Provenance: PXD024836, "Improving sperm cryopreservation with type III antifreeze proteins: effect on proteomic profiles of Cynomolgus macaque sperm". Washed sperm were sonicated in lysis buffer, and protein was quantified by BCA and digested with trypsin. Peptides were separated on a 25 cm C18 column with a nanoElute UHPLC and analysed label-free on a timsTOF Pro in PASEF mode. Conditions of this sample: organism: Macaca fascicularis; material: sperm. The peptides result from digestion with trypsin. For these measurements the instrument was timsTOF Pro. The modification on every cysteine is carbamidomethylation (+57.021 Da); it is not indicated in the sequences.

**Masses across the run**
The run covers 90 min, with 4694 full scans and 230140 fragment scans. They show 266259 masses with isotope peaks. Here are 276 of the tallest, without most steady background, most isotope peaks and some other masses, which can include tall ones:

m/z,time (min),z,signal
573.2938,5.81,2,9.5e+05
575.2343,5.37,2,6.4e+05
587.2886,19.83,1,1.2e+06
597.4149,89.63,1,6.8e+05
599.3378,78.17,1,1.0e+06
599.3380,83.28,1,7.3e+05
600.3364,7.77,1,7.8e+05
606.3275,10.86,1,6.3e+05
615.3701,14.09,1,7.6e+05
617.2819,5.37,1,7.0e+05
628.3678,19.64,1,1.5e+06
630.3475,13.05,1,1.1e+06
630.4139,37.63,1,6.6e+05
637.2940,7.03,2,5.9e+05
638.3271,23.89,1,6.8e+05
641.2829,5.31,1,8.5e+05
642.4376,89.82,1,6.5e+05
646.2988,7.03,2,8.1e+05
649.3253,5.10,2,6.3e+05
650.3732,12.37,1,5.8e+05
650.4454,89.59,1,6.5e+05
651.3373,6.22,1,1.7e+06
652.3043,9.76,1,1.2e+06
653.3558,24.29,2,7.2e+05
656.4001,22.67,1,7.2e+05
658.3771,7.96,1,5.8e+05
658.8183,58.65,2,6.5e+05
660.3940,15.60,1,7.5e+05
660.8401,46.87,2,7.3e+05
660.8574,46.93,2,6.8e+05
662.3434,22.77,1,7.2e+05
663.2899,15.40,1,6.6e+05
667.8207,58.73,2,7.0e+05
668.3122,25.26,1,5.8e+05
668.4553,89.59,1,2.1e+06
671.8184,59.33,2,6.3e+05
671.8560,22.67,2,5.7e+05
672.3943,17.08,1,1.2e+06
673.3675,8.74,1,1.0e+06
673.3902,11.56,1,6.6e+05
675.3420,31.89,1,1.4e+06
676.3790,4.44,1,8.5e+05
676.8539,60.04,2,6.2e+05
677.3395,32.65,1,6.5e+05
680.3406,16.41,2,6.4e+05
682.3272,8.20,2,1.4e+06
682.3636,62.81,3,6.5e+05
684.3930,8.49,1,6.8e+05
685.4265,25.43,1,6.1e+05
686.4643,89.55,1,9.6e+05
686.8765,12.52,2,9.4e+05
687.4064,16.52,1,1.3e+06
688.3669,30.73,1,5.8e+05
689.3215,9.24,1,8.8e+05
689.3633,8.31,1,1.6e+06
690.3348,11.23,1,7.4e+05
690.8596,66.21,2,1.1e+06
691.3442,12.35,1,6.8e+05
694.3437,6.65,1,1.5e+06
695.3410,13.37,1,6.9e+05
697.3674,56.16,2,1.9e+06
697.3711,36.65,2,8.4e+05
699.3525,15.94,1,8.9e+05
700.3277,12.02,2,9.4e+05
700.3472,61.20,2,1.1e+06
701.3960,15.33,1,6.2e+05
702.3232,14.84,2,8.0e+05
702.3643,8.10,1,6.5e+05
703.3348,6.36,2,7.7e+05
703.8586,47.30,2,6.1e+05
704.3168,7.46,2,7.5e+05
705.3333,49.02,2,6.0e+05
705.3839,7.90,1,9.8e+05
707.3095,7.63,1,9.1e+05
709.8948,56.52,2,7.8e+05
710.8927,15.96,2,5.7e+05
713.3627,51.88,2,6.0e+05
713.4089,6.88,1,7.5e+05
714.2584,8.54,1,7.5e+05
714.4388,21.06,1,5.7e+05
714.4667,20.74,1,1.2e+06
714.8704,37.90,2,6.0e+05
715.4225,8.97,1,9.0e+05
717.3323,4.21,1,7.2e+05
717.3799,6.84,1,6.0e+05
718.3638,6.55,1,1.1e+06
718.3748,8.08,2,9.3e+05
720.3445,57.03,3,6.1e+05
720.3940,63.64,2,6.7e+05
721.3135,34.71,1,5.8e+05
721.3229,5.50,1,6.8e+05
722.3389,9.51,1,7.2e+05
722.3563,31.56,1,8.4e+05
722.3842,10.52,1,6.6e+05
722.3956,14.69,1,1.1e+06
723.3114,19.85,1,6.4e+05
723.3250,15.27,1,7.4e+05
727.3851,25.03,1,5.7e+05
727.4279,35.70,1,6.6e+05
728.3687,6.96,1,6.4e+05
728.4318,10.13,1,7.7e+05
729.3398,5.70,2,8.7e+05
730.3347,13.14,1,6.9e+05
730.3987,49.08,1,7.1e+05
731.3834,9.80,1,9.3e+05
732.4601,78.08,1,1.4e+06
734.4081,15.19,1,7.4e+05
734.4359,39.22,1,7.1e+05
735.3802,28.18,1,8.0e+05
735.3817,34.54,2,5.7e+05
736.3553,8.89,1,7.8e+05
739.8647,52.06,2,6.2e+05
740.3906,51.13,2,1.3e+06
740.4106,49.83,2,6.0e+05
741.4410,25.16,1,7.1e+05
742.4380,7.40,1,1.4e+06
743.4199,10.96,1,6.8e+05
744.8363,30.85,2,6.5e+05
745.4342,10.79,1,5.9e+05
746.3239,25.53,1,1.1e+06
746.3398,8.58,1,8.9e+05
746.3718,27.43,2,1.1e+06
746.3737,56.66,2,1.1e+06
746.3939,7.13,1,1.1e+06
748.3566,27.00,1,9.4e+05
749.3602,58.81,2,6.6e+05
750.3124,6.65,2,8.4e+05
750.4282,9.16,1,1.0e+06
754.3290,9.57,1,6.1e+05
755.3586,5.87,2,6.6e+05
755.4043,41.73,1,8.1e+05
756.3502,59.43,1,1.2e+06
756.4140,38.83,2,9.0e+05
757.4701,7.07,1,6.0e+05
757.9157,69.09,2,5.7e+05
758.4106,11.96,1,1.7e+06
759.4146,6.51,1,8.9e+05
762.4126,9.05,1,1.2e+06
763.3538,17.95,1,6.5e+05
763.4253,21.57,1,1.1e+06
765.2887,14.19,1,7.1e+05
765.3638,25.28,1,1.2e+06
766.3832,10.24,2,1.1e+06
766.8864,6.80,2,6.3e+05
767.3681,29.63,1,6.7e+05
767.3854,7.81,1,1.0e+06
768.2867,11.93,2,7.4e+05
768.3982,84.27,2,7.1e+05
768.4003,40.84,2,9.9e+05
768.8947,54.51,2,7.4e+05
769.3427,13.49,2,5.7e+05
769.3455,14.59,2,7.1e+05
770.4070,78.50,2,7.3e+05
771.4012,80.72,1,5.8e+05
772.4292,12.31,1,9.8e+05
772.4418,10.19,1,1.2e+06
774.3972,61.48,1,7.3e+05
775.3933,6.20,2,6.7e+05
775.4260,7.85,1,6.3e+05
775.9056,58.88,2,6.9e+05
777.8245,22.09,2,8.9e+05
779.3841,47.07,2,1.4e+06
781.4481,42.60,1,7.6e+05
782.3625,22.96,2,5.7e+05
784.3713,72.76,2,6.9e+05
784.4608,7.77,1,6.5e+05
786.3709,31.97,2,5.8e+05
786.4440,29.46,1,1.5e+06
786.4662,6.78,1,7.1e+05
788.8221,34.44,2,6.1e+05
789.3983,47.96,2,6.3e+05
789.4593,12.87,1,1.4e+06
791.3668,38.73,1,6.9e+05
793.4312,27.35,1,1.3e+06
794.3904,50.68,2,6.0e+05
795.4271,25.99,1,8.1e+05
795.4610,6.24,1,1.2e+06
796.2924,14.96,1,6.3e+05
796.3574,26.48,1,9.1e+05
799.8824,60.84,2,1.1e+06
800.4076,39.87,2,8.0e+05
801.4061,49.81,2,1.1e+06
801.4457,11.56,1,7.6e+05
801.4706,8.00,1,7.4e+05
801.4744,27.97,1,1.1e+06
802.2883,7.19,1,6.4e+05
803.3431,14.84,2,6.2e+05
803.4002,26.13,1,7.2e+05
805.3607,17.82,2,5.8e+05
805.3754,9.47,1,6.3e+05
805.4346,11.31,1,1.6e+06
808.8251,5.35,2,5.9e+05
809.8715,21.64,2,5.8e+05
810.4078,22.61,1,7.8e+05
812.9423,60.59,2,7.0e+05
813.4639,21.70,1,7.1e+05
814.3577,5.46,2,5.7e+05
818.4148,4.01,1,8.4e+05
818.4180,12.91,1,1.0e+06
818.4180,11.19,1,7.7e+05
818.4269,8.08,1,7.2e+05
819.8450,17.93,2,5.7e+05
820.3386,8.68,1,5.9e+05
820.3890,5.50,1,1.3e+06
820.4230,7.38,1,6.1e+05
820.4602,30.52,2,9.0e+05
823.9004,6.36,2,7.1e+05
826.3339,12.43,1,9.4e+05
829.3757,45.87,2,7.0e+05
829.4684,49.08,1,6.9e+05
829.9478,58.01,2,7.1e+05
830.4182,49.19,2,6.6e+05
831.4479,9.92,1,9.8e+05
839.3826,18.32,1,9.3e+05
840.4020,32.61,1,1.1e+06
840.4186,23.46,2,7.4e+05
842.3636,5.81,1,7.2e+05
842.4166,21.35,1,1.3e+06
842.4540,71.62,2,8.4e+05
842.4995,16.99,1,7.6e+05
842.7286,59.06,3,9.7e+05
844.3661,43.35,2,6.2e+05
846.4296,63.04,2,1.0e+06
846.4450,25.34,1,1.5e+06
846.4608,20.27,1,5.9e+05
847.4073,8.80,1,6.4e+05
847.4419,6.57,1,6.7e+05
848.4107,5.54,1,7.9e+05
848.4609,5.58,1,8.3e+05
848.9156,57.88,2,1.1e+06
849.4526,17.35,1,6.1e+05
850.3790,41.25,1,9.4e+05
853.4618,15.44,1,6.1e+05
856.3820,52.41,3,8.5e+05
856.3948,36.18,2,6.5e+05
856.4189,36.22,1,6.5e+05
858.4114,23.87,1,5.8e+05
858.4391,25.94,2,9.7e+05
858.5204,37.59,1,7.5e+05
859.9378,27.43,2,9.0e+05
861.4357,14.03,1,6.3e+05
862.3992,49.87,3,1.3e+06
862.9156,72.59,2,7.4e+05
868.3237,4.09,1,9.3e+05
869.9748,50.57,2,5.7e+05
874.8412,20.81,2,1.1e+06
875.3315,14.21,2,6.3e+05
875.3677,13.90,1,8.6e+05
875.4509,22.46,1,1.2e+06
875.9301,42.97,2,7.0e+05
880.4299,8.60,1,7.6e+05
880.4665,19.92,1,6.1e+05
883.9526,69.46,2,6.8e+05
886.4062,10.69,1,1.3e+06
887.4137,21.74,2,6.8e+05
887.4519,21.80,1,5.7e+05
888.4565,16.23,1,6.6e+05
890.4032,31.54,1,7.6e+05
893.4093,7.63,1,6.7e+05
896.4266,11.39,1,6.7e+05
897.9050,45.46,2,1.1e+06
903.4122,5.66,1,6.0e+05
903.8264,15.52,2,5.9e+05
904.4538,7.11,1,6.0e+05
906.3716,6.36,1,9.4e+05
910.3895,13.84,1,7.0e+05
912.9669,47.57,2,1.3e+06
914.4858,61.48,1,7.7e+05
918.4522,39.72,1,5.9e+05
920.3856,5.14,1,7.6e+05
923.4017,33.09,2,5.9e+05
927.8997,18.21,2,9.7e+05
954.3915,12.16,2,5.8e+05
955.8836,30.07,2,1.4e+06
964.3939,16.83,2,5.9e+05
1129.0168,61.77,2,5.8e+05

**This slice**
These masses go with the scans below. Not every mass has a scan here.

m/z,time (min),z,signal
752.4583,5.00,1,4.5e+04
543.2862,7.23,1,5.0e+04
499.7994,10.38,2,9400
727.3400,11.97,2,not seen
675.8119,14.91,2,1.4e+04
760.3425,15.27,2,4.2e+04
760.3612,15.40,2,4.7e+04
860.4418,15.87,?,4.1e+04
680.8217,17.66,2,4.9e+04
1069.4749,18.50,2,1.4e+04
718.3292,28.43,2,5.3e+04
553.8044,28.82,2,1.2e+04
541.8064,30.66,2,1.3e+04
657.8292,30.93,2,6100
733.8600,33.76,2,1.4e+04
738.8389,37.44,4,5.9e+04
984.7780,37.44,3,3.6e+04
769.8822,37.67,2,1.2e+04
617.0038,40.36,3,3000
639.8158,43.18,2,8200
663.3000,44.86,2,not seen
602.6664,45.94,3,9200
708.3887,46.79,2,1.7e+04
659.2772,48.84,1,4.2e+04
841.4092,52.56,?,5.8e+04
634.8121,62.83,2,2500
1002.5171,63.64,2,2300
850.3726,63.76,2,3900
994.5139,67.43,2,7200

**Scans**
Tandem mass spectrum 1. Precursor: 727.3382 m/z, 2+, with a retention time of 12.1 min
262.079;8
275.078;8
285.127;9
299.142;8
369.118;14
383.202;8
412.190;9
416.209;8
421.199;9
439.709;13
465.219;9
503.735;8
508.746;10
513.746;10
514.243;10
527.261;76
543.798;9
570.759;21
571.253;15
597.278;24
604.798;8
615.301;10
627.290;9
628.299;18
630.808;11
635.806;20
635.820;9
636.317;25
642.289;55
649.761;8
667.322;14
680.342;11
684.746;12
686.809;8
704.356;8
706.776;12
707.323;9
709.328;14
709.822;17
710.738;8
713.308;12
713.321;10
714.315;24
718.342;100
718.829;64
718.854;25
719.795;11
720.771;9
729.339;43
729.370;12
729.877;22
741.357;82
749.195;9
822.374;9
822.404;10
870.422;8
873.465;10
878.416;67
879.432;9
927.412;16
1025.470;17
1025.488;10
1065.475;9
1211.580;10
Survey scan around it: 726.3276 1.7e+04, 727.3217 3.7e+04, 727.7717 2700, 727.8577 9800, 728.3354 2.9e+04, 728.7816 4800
Interpretation: EALDFHVDHQSR - 0.99
Ion assignments: y7²⁺ = 439.709; y4 = 527.261; y9²⁺ = 570.759; y10²⁺ = 627.290; y5 = 642.289; b6 = 713.321; parent-H2O²⁺ = 718.342; parent-NH3²⁺ = 718.829; y6 = 741.357; y7 = 878.416; b8 = 927.412; y8 = 1025.488

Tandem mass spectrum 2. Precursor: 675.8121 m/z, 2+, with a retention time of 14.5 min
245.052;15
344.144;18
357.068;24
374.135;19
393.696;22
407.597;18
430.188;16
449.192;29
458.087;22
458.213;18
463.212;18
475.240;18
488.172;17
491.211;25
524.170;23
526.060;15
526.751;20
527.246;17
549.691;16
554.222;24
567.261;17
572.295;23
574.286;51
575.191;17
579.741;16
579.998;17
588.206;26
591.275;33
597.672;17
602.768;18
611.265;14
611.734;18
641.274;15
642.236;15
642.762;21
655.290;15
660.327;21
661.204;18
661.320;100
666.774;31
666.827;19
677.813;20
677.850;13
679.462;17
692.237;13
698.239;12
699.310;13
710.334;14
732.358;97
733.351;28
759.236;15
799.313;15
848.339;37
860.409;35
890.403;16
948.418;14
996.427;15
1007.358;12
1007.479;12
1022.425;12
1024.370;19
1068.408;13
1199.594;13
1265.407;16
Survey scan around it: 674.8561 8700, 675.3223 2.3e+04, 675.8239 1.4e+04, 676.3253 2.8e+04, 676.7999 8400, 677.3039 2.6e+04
Interpretation: VDEFQASGGVGER - 0.90
Ion assignments: b3 = 344.144; a4 = 463.212; b4 = 491.211; y6 = 574.286; y7 = 661.320; y8 = 732.358; y9 = 860.409; y10 = 1007.479

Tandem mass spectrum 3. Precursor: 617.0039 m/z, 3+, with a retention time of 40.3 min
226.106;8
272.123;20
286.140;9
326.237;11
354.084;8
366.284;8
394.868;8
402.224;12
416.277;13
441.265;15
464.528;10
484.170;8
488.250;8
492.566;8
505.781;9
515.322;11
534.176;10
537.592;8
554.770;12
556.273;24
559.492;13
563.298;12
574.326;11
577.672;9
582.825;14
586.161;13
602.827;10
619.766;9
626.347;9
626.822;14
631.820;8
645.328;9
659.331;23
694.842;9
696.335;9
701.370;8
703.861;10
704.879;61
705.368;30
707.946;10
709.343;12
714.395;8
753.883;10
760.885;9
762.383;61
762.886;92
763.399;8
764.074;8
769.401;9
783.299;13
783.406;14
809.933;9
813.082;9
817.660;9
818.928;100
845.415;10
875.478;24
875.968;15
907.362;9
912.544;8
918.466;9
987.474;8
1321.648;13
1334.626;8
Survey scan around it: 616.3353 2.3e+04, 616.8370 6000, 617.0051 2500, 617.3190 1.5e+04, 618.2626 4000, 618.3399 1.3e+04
Interpretation: VLLDGVQNPRPEDLVGK - 0.90
Ion assignments: internal DGV = 272.123; b3 = 326.237; y4 = 416.277; b4 = 441.265; y9²⁺ = 505.781; y11²⁺ = 626.822; y13²⁺ = 704.879; y14-NH3²⁺ = 753.883; y14²⁺ = 762.383; y14²⁺ 13C = 762.886; y15-H2O²⁺ = 809.933; y15²⁺ = 818.928; y16²⁺ = 875.478

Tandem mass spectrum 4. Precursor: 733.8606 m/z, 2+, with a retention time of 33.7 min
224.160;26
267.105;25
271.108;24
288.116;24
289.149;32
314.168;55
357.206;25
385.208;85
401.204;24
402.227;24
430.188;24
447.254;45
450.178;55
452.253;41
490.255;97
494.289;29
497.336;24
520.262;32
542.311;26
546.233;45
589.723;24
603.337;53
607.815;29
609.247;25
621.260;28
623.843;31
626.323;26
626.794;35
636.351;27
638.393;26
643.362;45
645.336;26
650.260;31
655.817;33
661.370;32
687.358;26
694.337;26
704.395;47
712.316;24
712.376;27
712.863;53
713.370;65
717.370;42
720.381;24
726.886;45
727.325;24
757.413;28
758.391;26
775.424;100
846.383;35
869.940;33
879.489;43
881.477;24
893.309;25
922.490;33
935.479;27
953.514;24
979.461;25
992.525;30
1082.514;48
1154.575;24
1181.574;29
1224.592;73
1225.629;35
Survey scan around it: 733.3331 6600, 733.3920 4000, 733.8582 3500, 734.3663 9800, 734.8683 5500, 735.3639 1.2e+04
Interpretation: IEAACFATIK(carb)DGK - 0.80; or IEAACFATIKDGK(carb) - 0.05
Ion assignments (first sequence): b3 = 314.168; b4 = 385.208; internal AACF = 450.178; y4 = 490.255; y5 = 603.337; y6-NH3 = 687.358; y6 = 704.395; y7-H2O = 757.413; y7-NH3 = 758.391; y7 = 775.424; b8-H2O = 846.383; y8 = 922.490; y9 = 1082.514; y11 = 1224.592

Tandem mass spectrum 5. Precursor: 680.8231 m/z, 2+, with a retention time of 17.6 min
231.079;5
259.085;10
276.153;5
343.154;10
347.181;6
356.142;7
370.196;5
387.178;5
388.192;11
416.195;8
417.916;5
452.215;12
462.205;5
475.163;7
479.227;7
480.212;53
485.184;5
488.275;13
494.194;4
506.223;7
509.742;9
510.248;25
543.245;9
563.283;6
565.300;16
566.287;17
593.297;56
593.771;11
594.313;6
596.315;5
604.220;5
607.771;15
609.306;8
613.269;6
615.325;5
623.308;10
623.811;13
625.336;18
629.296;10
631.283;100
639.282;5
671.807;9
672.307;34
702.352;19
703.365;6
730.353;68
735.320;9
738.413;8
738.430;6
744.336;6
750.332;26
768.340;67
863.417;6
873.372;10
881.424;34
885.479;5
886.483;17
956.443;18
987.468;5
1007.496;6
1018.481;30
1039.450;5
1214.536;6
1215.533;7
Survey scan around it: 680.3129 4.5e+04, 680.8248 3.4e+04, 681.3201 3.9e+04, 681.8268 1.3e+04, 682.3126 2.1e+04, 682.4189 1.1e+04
Interpretation: DNIHLHPEEEK - 0.99
Ion assignments: y2 = 276.153; b3 = 343.154; internal PEE = 356.142; y3-H2O = 387.178; b4-H2O = 462.205; b4 = 480.212; internal PEEE = 485.184; y8²⁺ = 509.742; b9²⁺ = 543.245; a5 = 565.300; y9²⁺ = 566.287; b5 = 593.297; b10²⁺ = 607.771; y5-H2O = 613.269; y10²⁺ = 623.308; y10²⁺ 13C = 623.811; y5 = 631.283; parent-H2O²⁺ = 671.807; parent-NH3²⁺ = 672.307; b6 = 730.353; y6-H2O = 750.332; y6 = 768.340; y7-H2O = 863.417; y7 = 881.424; b8 = 956.443; y8 = 1018.481; b10 = 1214.536; b10 13C = 1215.533

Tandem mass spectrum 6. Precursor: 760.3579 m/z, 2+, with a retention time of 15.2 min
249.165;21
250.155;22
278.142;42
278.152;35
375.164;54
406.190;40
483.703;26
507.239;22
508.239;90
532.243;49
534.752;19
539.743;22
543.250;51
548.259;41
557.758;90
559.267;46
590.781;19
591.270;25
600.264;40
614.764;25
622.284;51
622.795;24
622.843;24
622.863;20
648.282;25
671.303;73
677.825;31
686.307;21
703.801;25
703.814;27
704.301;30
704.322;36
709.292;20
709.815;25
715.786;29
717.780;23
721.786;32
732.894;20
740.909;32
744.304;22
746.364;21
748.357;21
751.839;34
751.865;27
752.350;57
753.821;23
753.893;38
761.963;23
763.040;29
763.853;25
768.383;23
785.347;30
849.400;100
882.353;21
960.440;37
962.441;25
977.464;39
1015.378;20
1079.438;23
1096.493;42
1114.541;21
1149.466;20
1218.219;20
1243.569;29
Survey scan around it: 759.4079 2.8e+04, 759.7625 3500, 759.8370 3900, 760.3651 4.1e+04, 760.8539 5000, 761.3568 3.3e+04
Interpretation: LYEHQNNLTEMK - 0.99
Ion assignments: y2 = 278.152; b3 = 406.190; y4 = 508.239; b4 = 543.250; b9-H2O²⁺ = 548.259; y9²⁺ = 557.758; y10²⁺ = 622.284; b5 = 671.303; y11²⁺ = 703.814; y11²⁺ 13C = 704.322; parent-NH3²⁺ = 751.839; b6 = 785.347; y7 = 849.400; b7-NH3 = 882.353; y8-NH3 = 960.440; y8 = 977.464; b9-NH3 = 1096.493; y9 = 1114.541; y10 = 1243.569

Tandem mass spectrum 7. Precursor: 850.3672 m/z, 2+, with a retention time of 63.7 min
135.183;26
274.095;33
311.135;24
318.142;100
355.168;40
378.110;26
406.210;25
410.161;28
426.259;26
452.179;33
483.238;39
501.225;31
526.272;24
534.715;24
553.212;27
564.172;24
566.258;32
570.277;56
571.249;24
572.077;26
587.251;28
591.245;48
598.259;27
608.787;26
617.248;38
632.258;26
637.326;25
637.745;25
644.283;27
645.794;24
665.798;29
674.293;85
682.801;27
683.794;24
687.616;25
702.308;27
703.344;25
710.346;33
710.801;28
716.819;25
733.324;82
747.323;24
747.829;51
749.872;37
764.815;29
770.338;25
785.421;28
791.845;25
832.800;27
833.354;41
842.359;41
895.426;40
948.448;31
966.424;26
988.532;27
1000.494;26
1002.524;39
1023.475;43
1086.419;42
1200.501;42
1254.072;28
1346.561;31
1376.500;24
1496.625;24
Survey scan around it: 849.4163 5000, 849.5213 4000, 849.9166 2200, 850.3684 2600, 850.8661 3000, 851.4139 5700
Interpretation: GEMMDLQHGSLFFST - 0.85; or anything else - 0.15
Ion assignments: y4 = 501.225; b10-H2O²⁺ = 534.715; b5 = 564.172; b11-H2O²⁺ = 591.245; y12-H2O²⁺ = 682.801; b13²⁺ = 747.323; y8 = 895.426; y9 = 1023.475; b10 = 1086.419; b12 = 1346.561; y13-NH3 = 1496.625

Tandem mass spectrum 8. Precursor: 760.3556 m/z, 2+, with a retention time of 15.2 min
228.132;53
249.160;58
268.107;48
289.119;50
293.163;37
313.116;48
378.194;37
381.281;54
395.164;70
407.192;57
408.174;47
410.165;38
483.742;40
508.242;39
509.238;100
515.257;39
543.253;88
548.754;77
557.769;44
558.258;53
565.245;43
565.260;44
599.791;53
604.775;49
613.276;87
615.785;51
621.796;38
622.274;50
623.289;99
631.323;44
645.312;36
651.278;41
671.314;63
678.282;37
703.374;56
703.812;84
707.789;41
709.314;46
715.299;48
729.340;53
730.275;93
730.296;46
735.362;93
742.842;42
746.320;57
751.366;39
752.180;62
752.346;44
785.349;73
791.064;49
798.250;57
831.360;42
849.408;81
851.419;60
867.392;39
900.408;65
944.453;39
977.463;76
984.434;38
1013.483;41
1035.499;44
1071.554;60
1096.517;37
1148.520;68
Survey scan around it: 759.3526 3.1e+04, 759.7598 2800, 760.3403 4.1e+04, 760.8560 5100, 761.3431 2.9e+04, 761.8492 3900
Same precursor as scan 6 and at about the same time. Shared peaks include scan 6's b4, b5, b6, y4, y7, y8, y9²⁺ and y11²⁺.
Interpretation: LYEHQNNLTEMK - 0.99
Ion assignments: a2 = 249.160; a3 = 378.194; internal EHQ = 395.164; y3 = 407.192; y4 = 508.242; a4 = 515.257; b4 = 543.253; b9-NH3²⁺ = 548.754; y9²⁺ = 557.769; b10-NH3²⁺ = 613.276; b10²⁺ = 621.796; b5 = 671.314; y11²⁺ = 703.812; y6 = 735.362; parent-H2O²⁺ = 751.366; b6 = 785.349; y7 = 849.408; y8 = 977.463; b9-NH3 = 1096.517

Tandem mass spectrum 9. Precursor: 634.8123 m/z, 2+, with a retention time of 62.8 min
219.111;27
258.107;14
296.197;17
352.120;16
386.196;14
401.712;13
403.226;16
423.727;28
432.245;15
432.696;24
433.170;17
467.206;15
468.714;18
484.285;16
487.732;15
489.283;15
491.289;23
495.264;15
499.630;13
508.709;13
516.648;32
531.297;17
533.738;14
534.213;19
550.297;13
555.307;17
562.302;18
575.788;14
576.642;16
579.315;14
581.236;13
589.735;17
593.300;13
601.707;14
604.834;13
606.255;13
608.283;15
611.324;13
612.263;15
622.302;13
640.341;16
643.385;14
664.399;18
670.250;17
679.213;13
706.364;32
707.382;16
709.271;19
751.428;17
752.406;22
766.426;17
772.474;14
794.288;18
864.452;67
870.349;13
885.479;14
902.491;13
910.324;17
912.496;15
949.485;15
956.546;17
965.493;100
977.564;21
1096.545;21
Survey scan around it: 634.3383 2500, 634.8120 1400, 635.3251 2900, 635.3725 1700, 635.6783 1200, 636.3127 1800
Interpretation: TAMTNSLFIDR - 0.99
Ion assignments: y3-NH3 = 386.196; y3 = 403.226; y7-H2O²⁺ = 423.727; y4 = 550.297; y10-NH3²⁺ = 575.788; b6 = 606.255; y7 = 864.452; y8 = 965.493; y9 = 1096.545

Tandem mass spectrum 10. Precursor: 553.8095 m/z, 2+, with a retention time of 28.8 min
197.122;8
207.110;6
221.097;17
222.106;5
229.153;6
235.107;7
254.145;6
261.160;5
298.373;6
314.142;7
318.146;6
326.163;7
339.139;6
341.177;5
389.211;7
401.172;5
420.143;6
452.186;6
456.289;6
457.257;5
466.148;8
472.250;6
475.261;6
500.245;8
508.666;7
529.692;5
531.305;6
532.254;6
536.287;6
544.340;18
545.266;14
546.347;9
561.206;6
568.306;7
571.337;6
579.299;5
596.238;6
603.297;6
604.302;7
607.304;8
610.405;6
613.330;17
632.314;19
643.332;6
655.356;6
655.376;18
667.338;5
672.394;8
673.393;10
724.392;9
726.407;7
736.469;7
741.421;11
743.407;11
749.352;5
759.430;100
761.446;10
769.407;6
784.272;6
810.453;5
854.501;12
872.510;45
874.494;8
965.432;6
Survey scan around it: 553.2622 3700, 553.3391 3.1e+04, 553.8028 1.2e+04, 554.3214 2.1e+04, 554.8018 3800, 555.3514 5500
Interpretation: SFLSQGQVLK - 0.90
Ion assignments: a2 = 207.110; b2 = 235.107; internal QGQ = 314.142; internal SQGQ = 401.172; y5 = 544.340; b5-H2O = 545.266; y6-NH3 = 655.376; y6 = 672.394; y7-H2O = 741.421; y7 = 759.430; y8-H2O = 854.501; y8 = 872.510

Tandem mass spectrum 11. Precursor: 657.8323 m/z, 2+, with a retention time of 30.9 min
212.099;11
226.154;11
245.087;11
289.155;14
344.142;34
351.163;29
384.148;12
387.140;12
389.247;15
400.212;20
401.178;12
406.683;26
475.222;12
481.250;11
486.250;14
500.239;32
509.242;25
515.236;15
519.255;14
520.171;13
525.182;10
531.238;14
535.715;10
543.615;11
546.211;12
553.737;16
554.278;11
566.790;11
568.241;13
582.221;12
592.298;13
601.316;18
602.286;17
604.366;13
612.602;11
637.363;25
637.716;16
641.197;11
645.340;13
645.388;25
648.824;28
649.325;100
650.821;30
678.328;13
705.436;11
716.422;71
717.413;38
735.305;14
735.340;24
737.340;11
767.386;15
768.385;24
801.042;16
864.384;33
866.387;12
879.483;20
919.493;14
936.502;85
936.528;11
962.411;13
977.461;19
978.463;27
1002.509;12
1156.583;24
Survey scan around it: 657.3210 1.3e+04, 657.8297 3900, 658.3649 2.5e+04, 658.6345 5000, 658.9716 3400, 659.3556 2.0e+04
Interpretation: GTGYGYANITIGK - 0.90
Ion assignments: internal YGY = 384.148; internal ANIT = 400.212; y6 = 645.388; parent-H2O²⁺ = 648.824; y7 = 716.422; y8 = 879.483; y9 = 936.502; y11 = 1156.583

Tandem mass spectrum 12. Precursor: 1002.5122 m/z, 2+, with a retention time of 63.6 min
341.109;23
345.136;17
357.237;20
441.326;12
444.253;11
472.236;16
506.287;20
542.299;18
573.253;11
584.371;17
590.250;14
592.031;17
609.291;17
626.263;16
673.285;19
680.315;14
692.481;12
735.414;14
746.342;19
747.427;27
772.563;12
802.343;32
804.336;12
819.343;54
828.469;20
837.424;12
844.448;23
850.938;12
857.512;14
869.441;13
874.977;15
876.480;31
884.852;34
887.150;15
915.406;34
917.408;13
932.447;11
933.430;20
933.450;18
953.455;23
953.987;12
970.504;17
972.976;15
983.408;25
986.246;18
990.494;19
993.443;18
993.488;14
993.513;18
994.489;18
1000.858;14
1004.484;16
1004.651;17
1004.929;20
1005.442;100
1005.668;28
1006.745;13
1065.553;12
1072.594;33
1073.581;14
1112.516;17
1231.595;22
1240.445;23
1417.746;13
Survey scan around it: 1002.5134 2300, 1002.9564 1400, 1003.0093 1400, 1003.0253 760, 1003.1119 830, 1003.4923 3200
Interpretation: VM(ox)IDNETLPVEYLGGKPL - 0.75; or anything else - 0.25
Ion assignments: internal NET = 345.136; y6 = 584.371; y7 = 747.427; b7-NH3 = 802.343; b7 = 819.343; y8 = 876.480; b8-NH3 = 915.406; b8 = 932.447; parent-H2O²⁺ = 993.513; y10 = 1072.594

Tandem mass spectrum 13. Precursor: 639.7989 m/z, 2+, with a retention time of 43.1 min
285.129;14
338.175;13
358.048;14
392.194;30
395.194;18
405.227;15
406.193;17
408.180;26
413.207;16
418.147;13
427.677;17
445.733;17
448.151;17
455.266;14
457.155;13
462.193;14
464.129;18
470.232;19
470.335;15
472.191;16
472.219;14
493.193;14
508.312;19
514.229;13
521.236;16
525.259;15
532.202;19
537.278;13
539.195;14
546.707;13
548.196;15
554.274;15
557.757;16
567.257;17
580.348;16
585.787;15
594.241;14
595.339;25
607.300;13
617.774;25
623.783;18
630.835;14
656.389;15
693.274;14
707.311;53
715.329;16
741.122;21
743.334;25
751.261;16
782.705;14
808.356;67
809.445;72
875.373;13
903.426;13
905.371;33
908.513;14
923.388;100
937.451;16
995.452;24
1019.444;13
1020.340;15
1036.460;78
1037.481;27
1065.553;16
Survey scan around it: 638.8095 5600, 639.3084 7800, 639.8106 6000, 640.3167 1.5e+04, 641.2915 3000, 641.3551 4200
Interpretation: EILDTWENMK - 0.99
Ion assignments: y3 = 392.194; y7²⁺ = 462.193; y4 = 521.236; internal DTWE = 532.202; b5-H2O = 554.274; y5 = 707.311; y6 = 808.356; y7-H2O = 905.371; y7 = 923.388; y8-NH3 = 1019.444; y8 = 1036.460

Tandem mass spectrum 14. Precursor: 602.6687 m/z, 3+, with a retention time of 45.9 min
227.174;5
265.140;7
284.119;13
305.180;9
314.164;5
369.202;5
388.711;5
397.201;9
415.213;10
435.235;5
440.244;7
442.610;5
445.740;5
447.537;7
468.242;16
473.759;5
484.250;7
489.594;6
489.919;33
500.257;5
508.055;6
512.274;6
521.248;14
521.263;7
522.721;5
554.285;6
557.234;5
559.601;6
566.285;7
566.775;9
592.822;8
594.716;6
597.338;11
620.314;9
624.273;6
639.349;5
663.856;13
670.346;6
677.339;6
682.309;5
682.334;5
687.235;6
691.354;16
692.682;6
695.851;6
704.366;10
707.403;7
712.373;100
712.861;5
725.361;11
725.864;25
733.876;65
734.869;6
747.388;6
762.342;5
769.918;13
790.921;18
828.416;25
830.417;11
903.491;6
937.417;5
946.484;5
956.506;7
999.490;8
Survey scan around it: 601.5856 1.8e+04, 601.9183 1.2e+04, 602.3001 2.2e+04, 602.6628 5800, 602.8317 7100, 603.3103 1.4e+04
Interpretation: RLLPGELAKHAVSEGTK - 0.90
Ion assignments: internal PGE = 284.119; y3 = 305.180; internal PGELA = 468.242; y5 = 521.263; y6 = 620.314; y13²⁺ = 663.856; y7 = 691.354; y14²⁺ = 712.373; y8 = 828.416; y9 = 956.506

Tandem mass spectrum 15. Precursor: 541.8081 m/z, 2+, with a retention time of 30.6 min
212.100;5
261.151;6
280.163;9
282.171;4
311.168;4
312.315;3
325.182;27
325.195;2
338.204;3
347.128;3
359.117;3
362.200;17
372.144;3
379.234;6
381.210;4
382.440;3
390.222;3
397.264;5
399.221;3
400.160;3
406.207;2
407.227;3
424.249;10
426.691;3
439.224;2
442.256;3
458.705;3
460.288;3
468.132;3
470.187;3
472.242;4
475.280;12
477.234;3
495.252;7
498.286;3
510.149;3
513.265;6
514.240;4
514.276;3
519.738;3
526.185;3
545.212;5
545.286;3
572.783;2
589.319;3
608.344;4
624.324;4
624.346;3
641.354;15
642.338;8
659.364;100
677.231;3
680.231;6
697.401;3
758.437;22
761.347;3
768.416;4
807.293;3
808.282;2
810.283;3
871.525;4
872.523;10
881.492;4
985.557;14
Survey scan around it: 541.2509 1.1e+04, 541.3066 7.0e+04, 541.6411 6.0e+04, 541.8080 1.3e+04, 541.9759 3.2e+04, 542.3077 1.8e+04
Interpretation: PNLVPSITNK - 0.99
Ion assignments: b2 = 212.100; y2 = 261.151; b3 = 325.182; y3 = 362.200; internal PSIT = 399.221; b4-NH3 = 407.227; b4 = 424.249; y4 = 475.280; y5-NH3 = 545.286; b6 = 608.344; y6-H2O = 641.354; y6-NH3 = 642.338; y6 = 659.364; y7 = 758.437; y8 = 871.525; y9 = 985.557

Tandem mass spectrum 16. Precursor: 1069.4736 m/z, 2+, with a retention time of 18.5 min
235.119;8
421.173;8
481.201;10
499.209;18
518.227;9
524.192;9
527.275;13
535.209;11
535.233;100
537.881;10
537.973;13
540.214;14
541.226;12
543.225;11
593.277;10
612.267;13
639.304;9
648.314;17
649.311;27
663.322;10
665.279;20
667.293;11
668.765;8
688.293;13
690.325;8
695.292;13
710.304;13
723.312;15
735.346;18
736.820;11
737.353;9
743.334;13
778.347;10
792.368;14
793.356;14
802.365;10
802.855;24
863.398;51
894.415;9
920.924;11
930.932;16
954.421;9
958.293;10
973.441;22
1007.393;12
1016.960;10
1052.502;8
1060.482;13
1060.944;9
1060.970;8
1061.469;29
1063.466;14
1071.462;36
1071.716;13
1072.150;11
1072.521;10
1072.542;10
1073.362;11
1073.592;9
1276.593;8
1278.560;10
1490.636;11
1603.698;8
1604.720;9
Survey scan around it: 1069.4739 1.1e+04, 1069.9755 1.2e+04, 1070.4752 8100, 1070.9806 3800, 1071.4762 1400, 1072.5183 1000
Interpretation: PHESAAAQAPENEASLPSASSS - 0.90
Ion assignments: b2 = 235.119; y6 = 535.233; internal PENEA = 541.226; b6 = 593.277; y7 = 648.314; y8 = 735.346; b15-H2O²⁺ = 736.820; b8 = 792.368; b16-H2O²⁺ = 793.356; b16²⁺ = 802.365; b9 = 863.398; b18²⁺ = 894.415; b19-H2O²⁺ = 920.924; b20²⁺ = 973.441; b21²⁺ = 1016.960; parent-H2O²⁺ = 1060.482; parent-NH3²⁺ = 1060.970; b15 = 1490.636

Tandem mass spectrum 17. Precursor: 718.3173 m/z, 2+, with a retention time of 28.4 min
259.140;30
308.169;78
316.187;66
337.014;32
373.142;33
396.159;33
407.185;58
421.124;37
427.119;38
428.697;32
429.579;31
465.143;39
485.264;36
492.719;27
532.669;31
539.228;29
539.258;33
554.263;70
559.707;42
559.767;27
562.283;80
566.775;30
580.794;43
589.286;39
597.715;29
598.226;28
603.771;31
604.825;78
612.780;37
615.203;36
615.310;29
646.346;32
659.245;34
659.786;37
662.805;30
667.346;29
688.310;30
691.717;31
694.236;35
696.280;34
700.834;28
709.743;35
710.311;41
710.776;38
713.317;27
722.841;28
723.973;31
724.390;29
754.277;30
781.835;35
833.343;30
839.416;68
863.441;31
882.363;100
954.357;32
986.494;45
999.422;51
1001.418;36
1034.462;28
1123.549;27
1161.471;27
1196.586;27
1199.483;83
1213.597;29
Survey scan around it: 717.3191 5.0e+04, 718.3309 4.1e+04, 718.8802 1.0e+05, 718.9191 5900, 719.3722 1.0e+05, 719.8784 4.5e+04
Interpretation: unknown

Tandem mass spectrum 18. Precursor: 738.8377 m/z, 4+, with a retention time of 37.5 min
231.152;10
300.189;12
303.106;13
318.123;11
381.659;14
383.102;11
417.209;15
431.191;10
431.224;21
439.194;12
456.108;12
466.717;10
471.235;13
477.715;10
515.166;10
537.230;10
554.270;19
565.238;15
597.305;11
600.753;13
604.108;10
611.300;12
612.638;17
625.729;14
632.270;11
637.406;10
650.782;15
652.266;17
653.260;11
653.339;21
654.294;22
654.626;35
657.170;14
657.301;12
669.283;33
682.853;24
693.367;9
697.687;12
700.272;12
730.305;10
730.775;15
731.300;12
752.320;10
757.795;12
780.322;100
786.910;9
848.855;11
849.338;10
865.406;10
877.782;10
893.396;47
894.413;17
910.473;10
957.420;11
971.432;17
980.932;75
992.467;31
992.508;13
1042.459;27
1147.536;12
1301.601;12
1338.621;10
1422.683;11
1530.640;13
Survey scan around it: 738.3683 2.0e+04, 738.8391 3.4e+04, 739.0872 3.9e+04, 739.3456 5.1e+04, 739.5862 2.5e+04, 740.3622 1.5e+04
Interpretation: HVN(deam)GQDQIVPGLYACGEAACASVHGANR - 0.85; or HVNGQ(deam)DQIVPGLYACGEAACASVHGANR - 0.05
Ion assignments (first sequence): internal AAC = 303.106; b6-NH3²⁺ = 318.123; b7-H2O²⁺ = 381.659; y4 = 417.209; internal PGLY = 431.224; y9-NH3²⁺ = 477.715; b5 = 537.230; y5 = 554.270; y16³⁺ = 565.238; b6 = 652.266; y6 = 653.339; y19³⁺ = 654.294; y19³⁺ 13C = 654.626; y14²⁺ = 730.305; a7 = 752.320; b7 = 780.322; a8 = 865.406; b8 = 893.396; y9 = 971.432; y19²⁺ = 980.932; b9 = 992.467; y10 = 1042.459; b13 = 1422.683; y15 = 1530.640

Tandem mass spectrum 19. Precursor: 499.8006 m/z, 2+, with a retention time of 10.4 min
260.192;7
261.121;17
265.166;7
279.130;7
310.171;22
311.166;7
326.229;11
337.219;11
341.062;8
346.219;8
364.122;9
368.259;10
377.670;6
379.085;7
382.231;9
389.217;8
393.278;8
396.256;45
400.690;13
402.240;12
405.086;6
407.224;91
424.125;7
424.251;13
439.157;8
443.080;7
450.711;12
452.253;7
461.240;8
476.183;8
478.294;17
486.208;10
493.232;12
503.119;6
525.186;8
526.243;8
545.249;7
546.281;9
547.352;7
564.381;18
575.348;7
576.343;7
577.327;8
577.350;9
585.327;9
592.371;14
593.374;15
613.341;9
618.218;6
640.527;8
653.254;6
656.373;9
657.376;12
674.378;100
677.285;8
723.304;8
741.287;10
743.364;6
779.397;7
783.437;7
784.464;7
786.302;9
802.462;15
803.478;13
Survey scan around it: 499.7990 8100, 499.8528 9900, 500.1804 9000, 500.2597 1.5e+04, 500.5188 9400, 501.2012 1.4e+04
Interpretation: PVKPGIPYK - 0.95
Ion assignments: y2 = 310.171; internal KPGI = 396.256; y3 = 407.224; a6 = 564.381; b6-NH3 = 575.348; y5 = 577.327; b6 = 592.371; y6 = 674.378; y7 = 802.462

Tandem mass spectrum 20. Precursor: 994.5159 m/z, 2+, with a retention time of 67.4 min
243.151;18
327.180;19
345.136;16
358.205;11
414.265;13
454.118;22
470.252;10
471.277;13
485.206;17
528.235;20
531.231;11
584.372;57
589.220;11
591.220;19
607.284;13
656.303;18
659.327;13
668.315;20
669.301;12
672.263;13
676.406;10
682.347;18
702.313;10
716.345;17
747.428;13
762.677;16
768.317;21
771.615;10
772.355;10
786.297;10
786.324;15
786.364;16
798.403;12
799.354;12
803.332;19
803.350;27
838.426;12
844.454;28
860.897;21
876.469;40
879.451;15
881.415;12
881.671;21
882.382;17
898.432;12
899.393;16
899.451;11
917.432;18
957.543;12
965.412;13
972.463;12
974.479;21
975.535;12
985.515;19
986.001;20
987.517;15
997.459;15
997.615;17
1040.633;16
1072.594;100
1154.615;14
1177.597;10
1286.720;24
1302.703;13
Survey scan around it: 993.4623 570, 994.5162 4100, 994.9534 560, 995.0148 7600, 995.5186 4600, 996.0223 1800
Interpretation: VMIDNETLPVEYLGGKPL - 0.90
Ion assignments: internal NET = 345.136; y4 = 414.265; y6 = 584.372; internal PVEYLG = 659.327; b6 = 702.313; y7 = 747.428; b7-NH3 = 786.324; b7 = 803.350; y8 = 876.469; y16²⁺ = 879.451; b8-H2O = 898.432; b8-NH3 = 899.393; y9-H2O = 957.543; y9 = 975.535; parent-H2O²⁺ = 985.515; parent-NH3²⁺ = 986.001; y10 = 1072.594; y12 = 1286.720

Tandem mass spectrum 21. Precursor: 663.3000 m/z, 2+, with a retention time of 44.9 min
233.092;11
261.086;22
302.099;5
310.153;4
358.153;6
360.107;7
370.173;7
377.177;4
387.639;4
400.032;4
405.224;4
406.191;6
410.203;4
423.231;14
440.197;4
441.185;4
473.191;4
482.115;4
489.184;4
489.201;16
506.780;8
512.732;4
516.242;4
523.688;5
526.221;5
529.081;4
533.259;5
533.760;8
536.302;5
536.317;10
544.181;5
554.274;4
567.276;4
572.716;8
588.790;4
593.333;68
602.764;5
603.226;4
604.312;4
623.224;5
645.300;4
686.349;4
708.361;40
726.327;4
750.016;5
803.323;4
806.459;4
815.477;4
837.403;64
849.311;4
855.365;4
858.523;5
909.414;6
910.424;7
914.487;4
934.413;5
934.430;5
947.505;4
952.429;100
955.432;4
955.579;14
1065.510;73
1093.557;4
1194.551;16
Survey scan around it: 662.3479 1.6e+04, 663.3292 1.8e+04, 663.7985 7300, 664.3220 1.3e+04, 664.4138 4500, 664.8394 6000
Interpretation: MELDEDGLTFR - 0.99
Ion assignments: a2 = 233.092; b2 = 261.086; y3-H2O = 405.224; y7-H2O²⁺ = 410.203; y3 = 423.231; b4 = 489.201; y9²⁺ = 533.259; y4 = 536.317; y5 = 593.333; y6 = 708.361; y7 = 837.403; y8-H2O = 934.413; y8 = 952.429; y9 = 1065.510; y10 = 1194.551

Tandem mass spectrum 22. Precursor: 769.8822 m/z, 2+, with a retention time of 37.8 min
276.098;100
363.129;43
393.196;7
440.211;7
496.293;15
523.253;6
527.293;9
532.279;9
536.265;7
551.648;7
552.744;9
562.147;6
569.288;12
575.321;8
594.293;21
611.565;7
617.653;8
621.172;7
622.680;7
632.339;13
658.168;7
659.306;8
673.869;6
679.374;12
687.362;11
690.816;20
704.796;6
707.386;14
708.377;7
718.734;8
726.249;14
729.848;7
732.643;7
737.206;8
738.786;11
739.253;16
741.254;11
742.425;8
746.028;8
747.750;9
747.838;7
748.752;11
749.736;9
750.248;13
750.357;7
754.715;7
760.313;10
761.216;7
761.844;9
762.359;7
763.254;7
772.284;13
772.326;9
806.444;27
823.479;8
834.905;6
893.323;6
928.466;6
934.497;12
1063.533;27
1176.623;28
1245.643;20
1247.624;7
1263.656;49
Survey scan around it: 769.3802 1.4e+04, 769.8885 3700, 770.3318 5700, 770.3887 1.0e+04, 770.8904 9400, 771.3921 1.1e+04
Interpretation: IATGHNIVQELSPC - 0.99
Ion assignments: y2 = 276.098; y3 = 363.129; b10²⁺ = 532.279; b6 = 594.293; b12²⁺ = 632.339; b7 = 707.386; b8 = 806.444; b9 = 934.497; b10 = 1063.533; b11 = 1176.623; b12-H2O = 1245.643; b12 = 1263.656

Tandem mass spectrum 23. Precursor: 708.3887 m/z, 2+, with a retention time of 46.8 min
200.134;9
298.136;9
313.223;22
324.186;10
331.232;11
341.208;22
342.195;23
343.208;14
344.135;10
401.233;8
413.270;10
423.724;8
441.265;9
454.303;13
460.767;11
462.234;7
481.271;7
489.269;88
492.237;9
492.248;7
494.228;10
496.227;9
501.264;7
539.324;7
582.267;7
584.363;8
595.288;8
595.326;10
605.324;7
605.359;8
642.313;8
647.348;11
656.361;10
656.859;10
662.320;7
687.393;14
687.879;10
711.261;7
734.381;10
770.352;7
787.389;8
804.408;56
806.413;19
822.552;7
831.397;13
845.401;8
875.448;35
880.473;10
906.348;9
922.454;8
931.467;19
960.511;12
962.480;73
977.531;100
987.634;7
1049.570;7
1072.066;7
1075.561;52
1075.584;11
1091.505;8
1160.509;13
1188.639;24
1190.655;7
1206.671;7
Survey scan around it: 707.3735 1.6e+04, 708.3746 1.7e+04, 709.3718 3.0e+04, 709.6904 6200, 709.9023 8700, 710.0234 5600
Interpretation: NLLLSAAQLETSR - 0.99
Ion assignments: a2 = 200.134; a3 = 313.223; b3-NH3 = 324.186; b4 = 454.303; y4 = 492.237; y5 = 605.324; y7-NH3 = 787.389; y7 = 804.408; y8 = 875.448; y9 = 962.480; y10 = 1075.584; y11 = 1188.639

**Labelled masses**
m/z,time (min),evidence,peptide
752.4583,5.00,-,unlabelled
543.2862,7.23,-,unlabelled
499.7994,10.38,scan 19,PVKPGIPYK
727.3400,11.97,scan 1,EALDFHVDHQSR
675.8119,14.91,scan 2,VDEFQASGGVGER
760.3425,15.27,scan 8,LYEHQNNLTEMK
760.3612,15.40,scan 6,LYEHQNNLTEMK
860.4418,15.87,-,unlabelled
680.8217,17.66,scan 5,DNIHLHPEEEK
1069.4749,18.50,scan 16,PHESAAAQAPENEASLPSASSS
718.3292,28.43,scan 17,unlabelled
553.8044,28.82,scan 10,SFLSQGQVLK
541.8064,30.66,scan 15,PNLVPSITNK
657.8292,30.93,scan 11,GTGYGYANITIGK
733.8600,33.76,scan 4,IEAACFATIK(carb)DGK (site uncertain)
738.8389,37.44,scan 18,HVN(deam)GQDQIVPGLYACGEAACASVHGANR (site uncertain)
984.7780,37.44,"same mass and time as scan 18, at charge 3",HVN(deam)GQDQIVPGLYACGEAACASVHGANR (site uncertain)
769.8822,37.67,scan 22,IATGHNIVQELSPC
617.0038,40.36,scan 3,VLLDGVQNPRPEDLVGK
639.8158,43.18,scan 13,EILDTWENMK
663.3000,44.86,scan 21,MELDEDGLTFR
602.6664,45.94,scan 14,RLLPGELAKHAVSEGTK
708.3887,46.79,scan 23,NLLLSAAQLETSR
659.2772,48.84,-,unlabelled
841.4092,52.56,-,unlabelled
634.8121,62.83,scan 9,TAMTNSLFIDR
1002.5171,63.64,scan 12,VM(ox)IDNETLPVEYLGGKPL (uncertain)
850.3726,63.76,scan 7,GEMMDLQHGSLFFST
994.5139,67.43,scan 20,VMIDNETLPVEYLGGKPL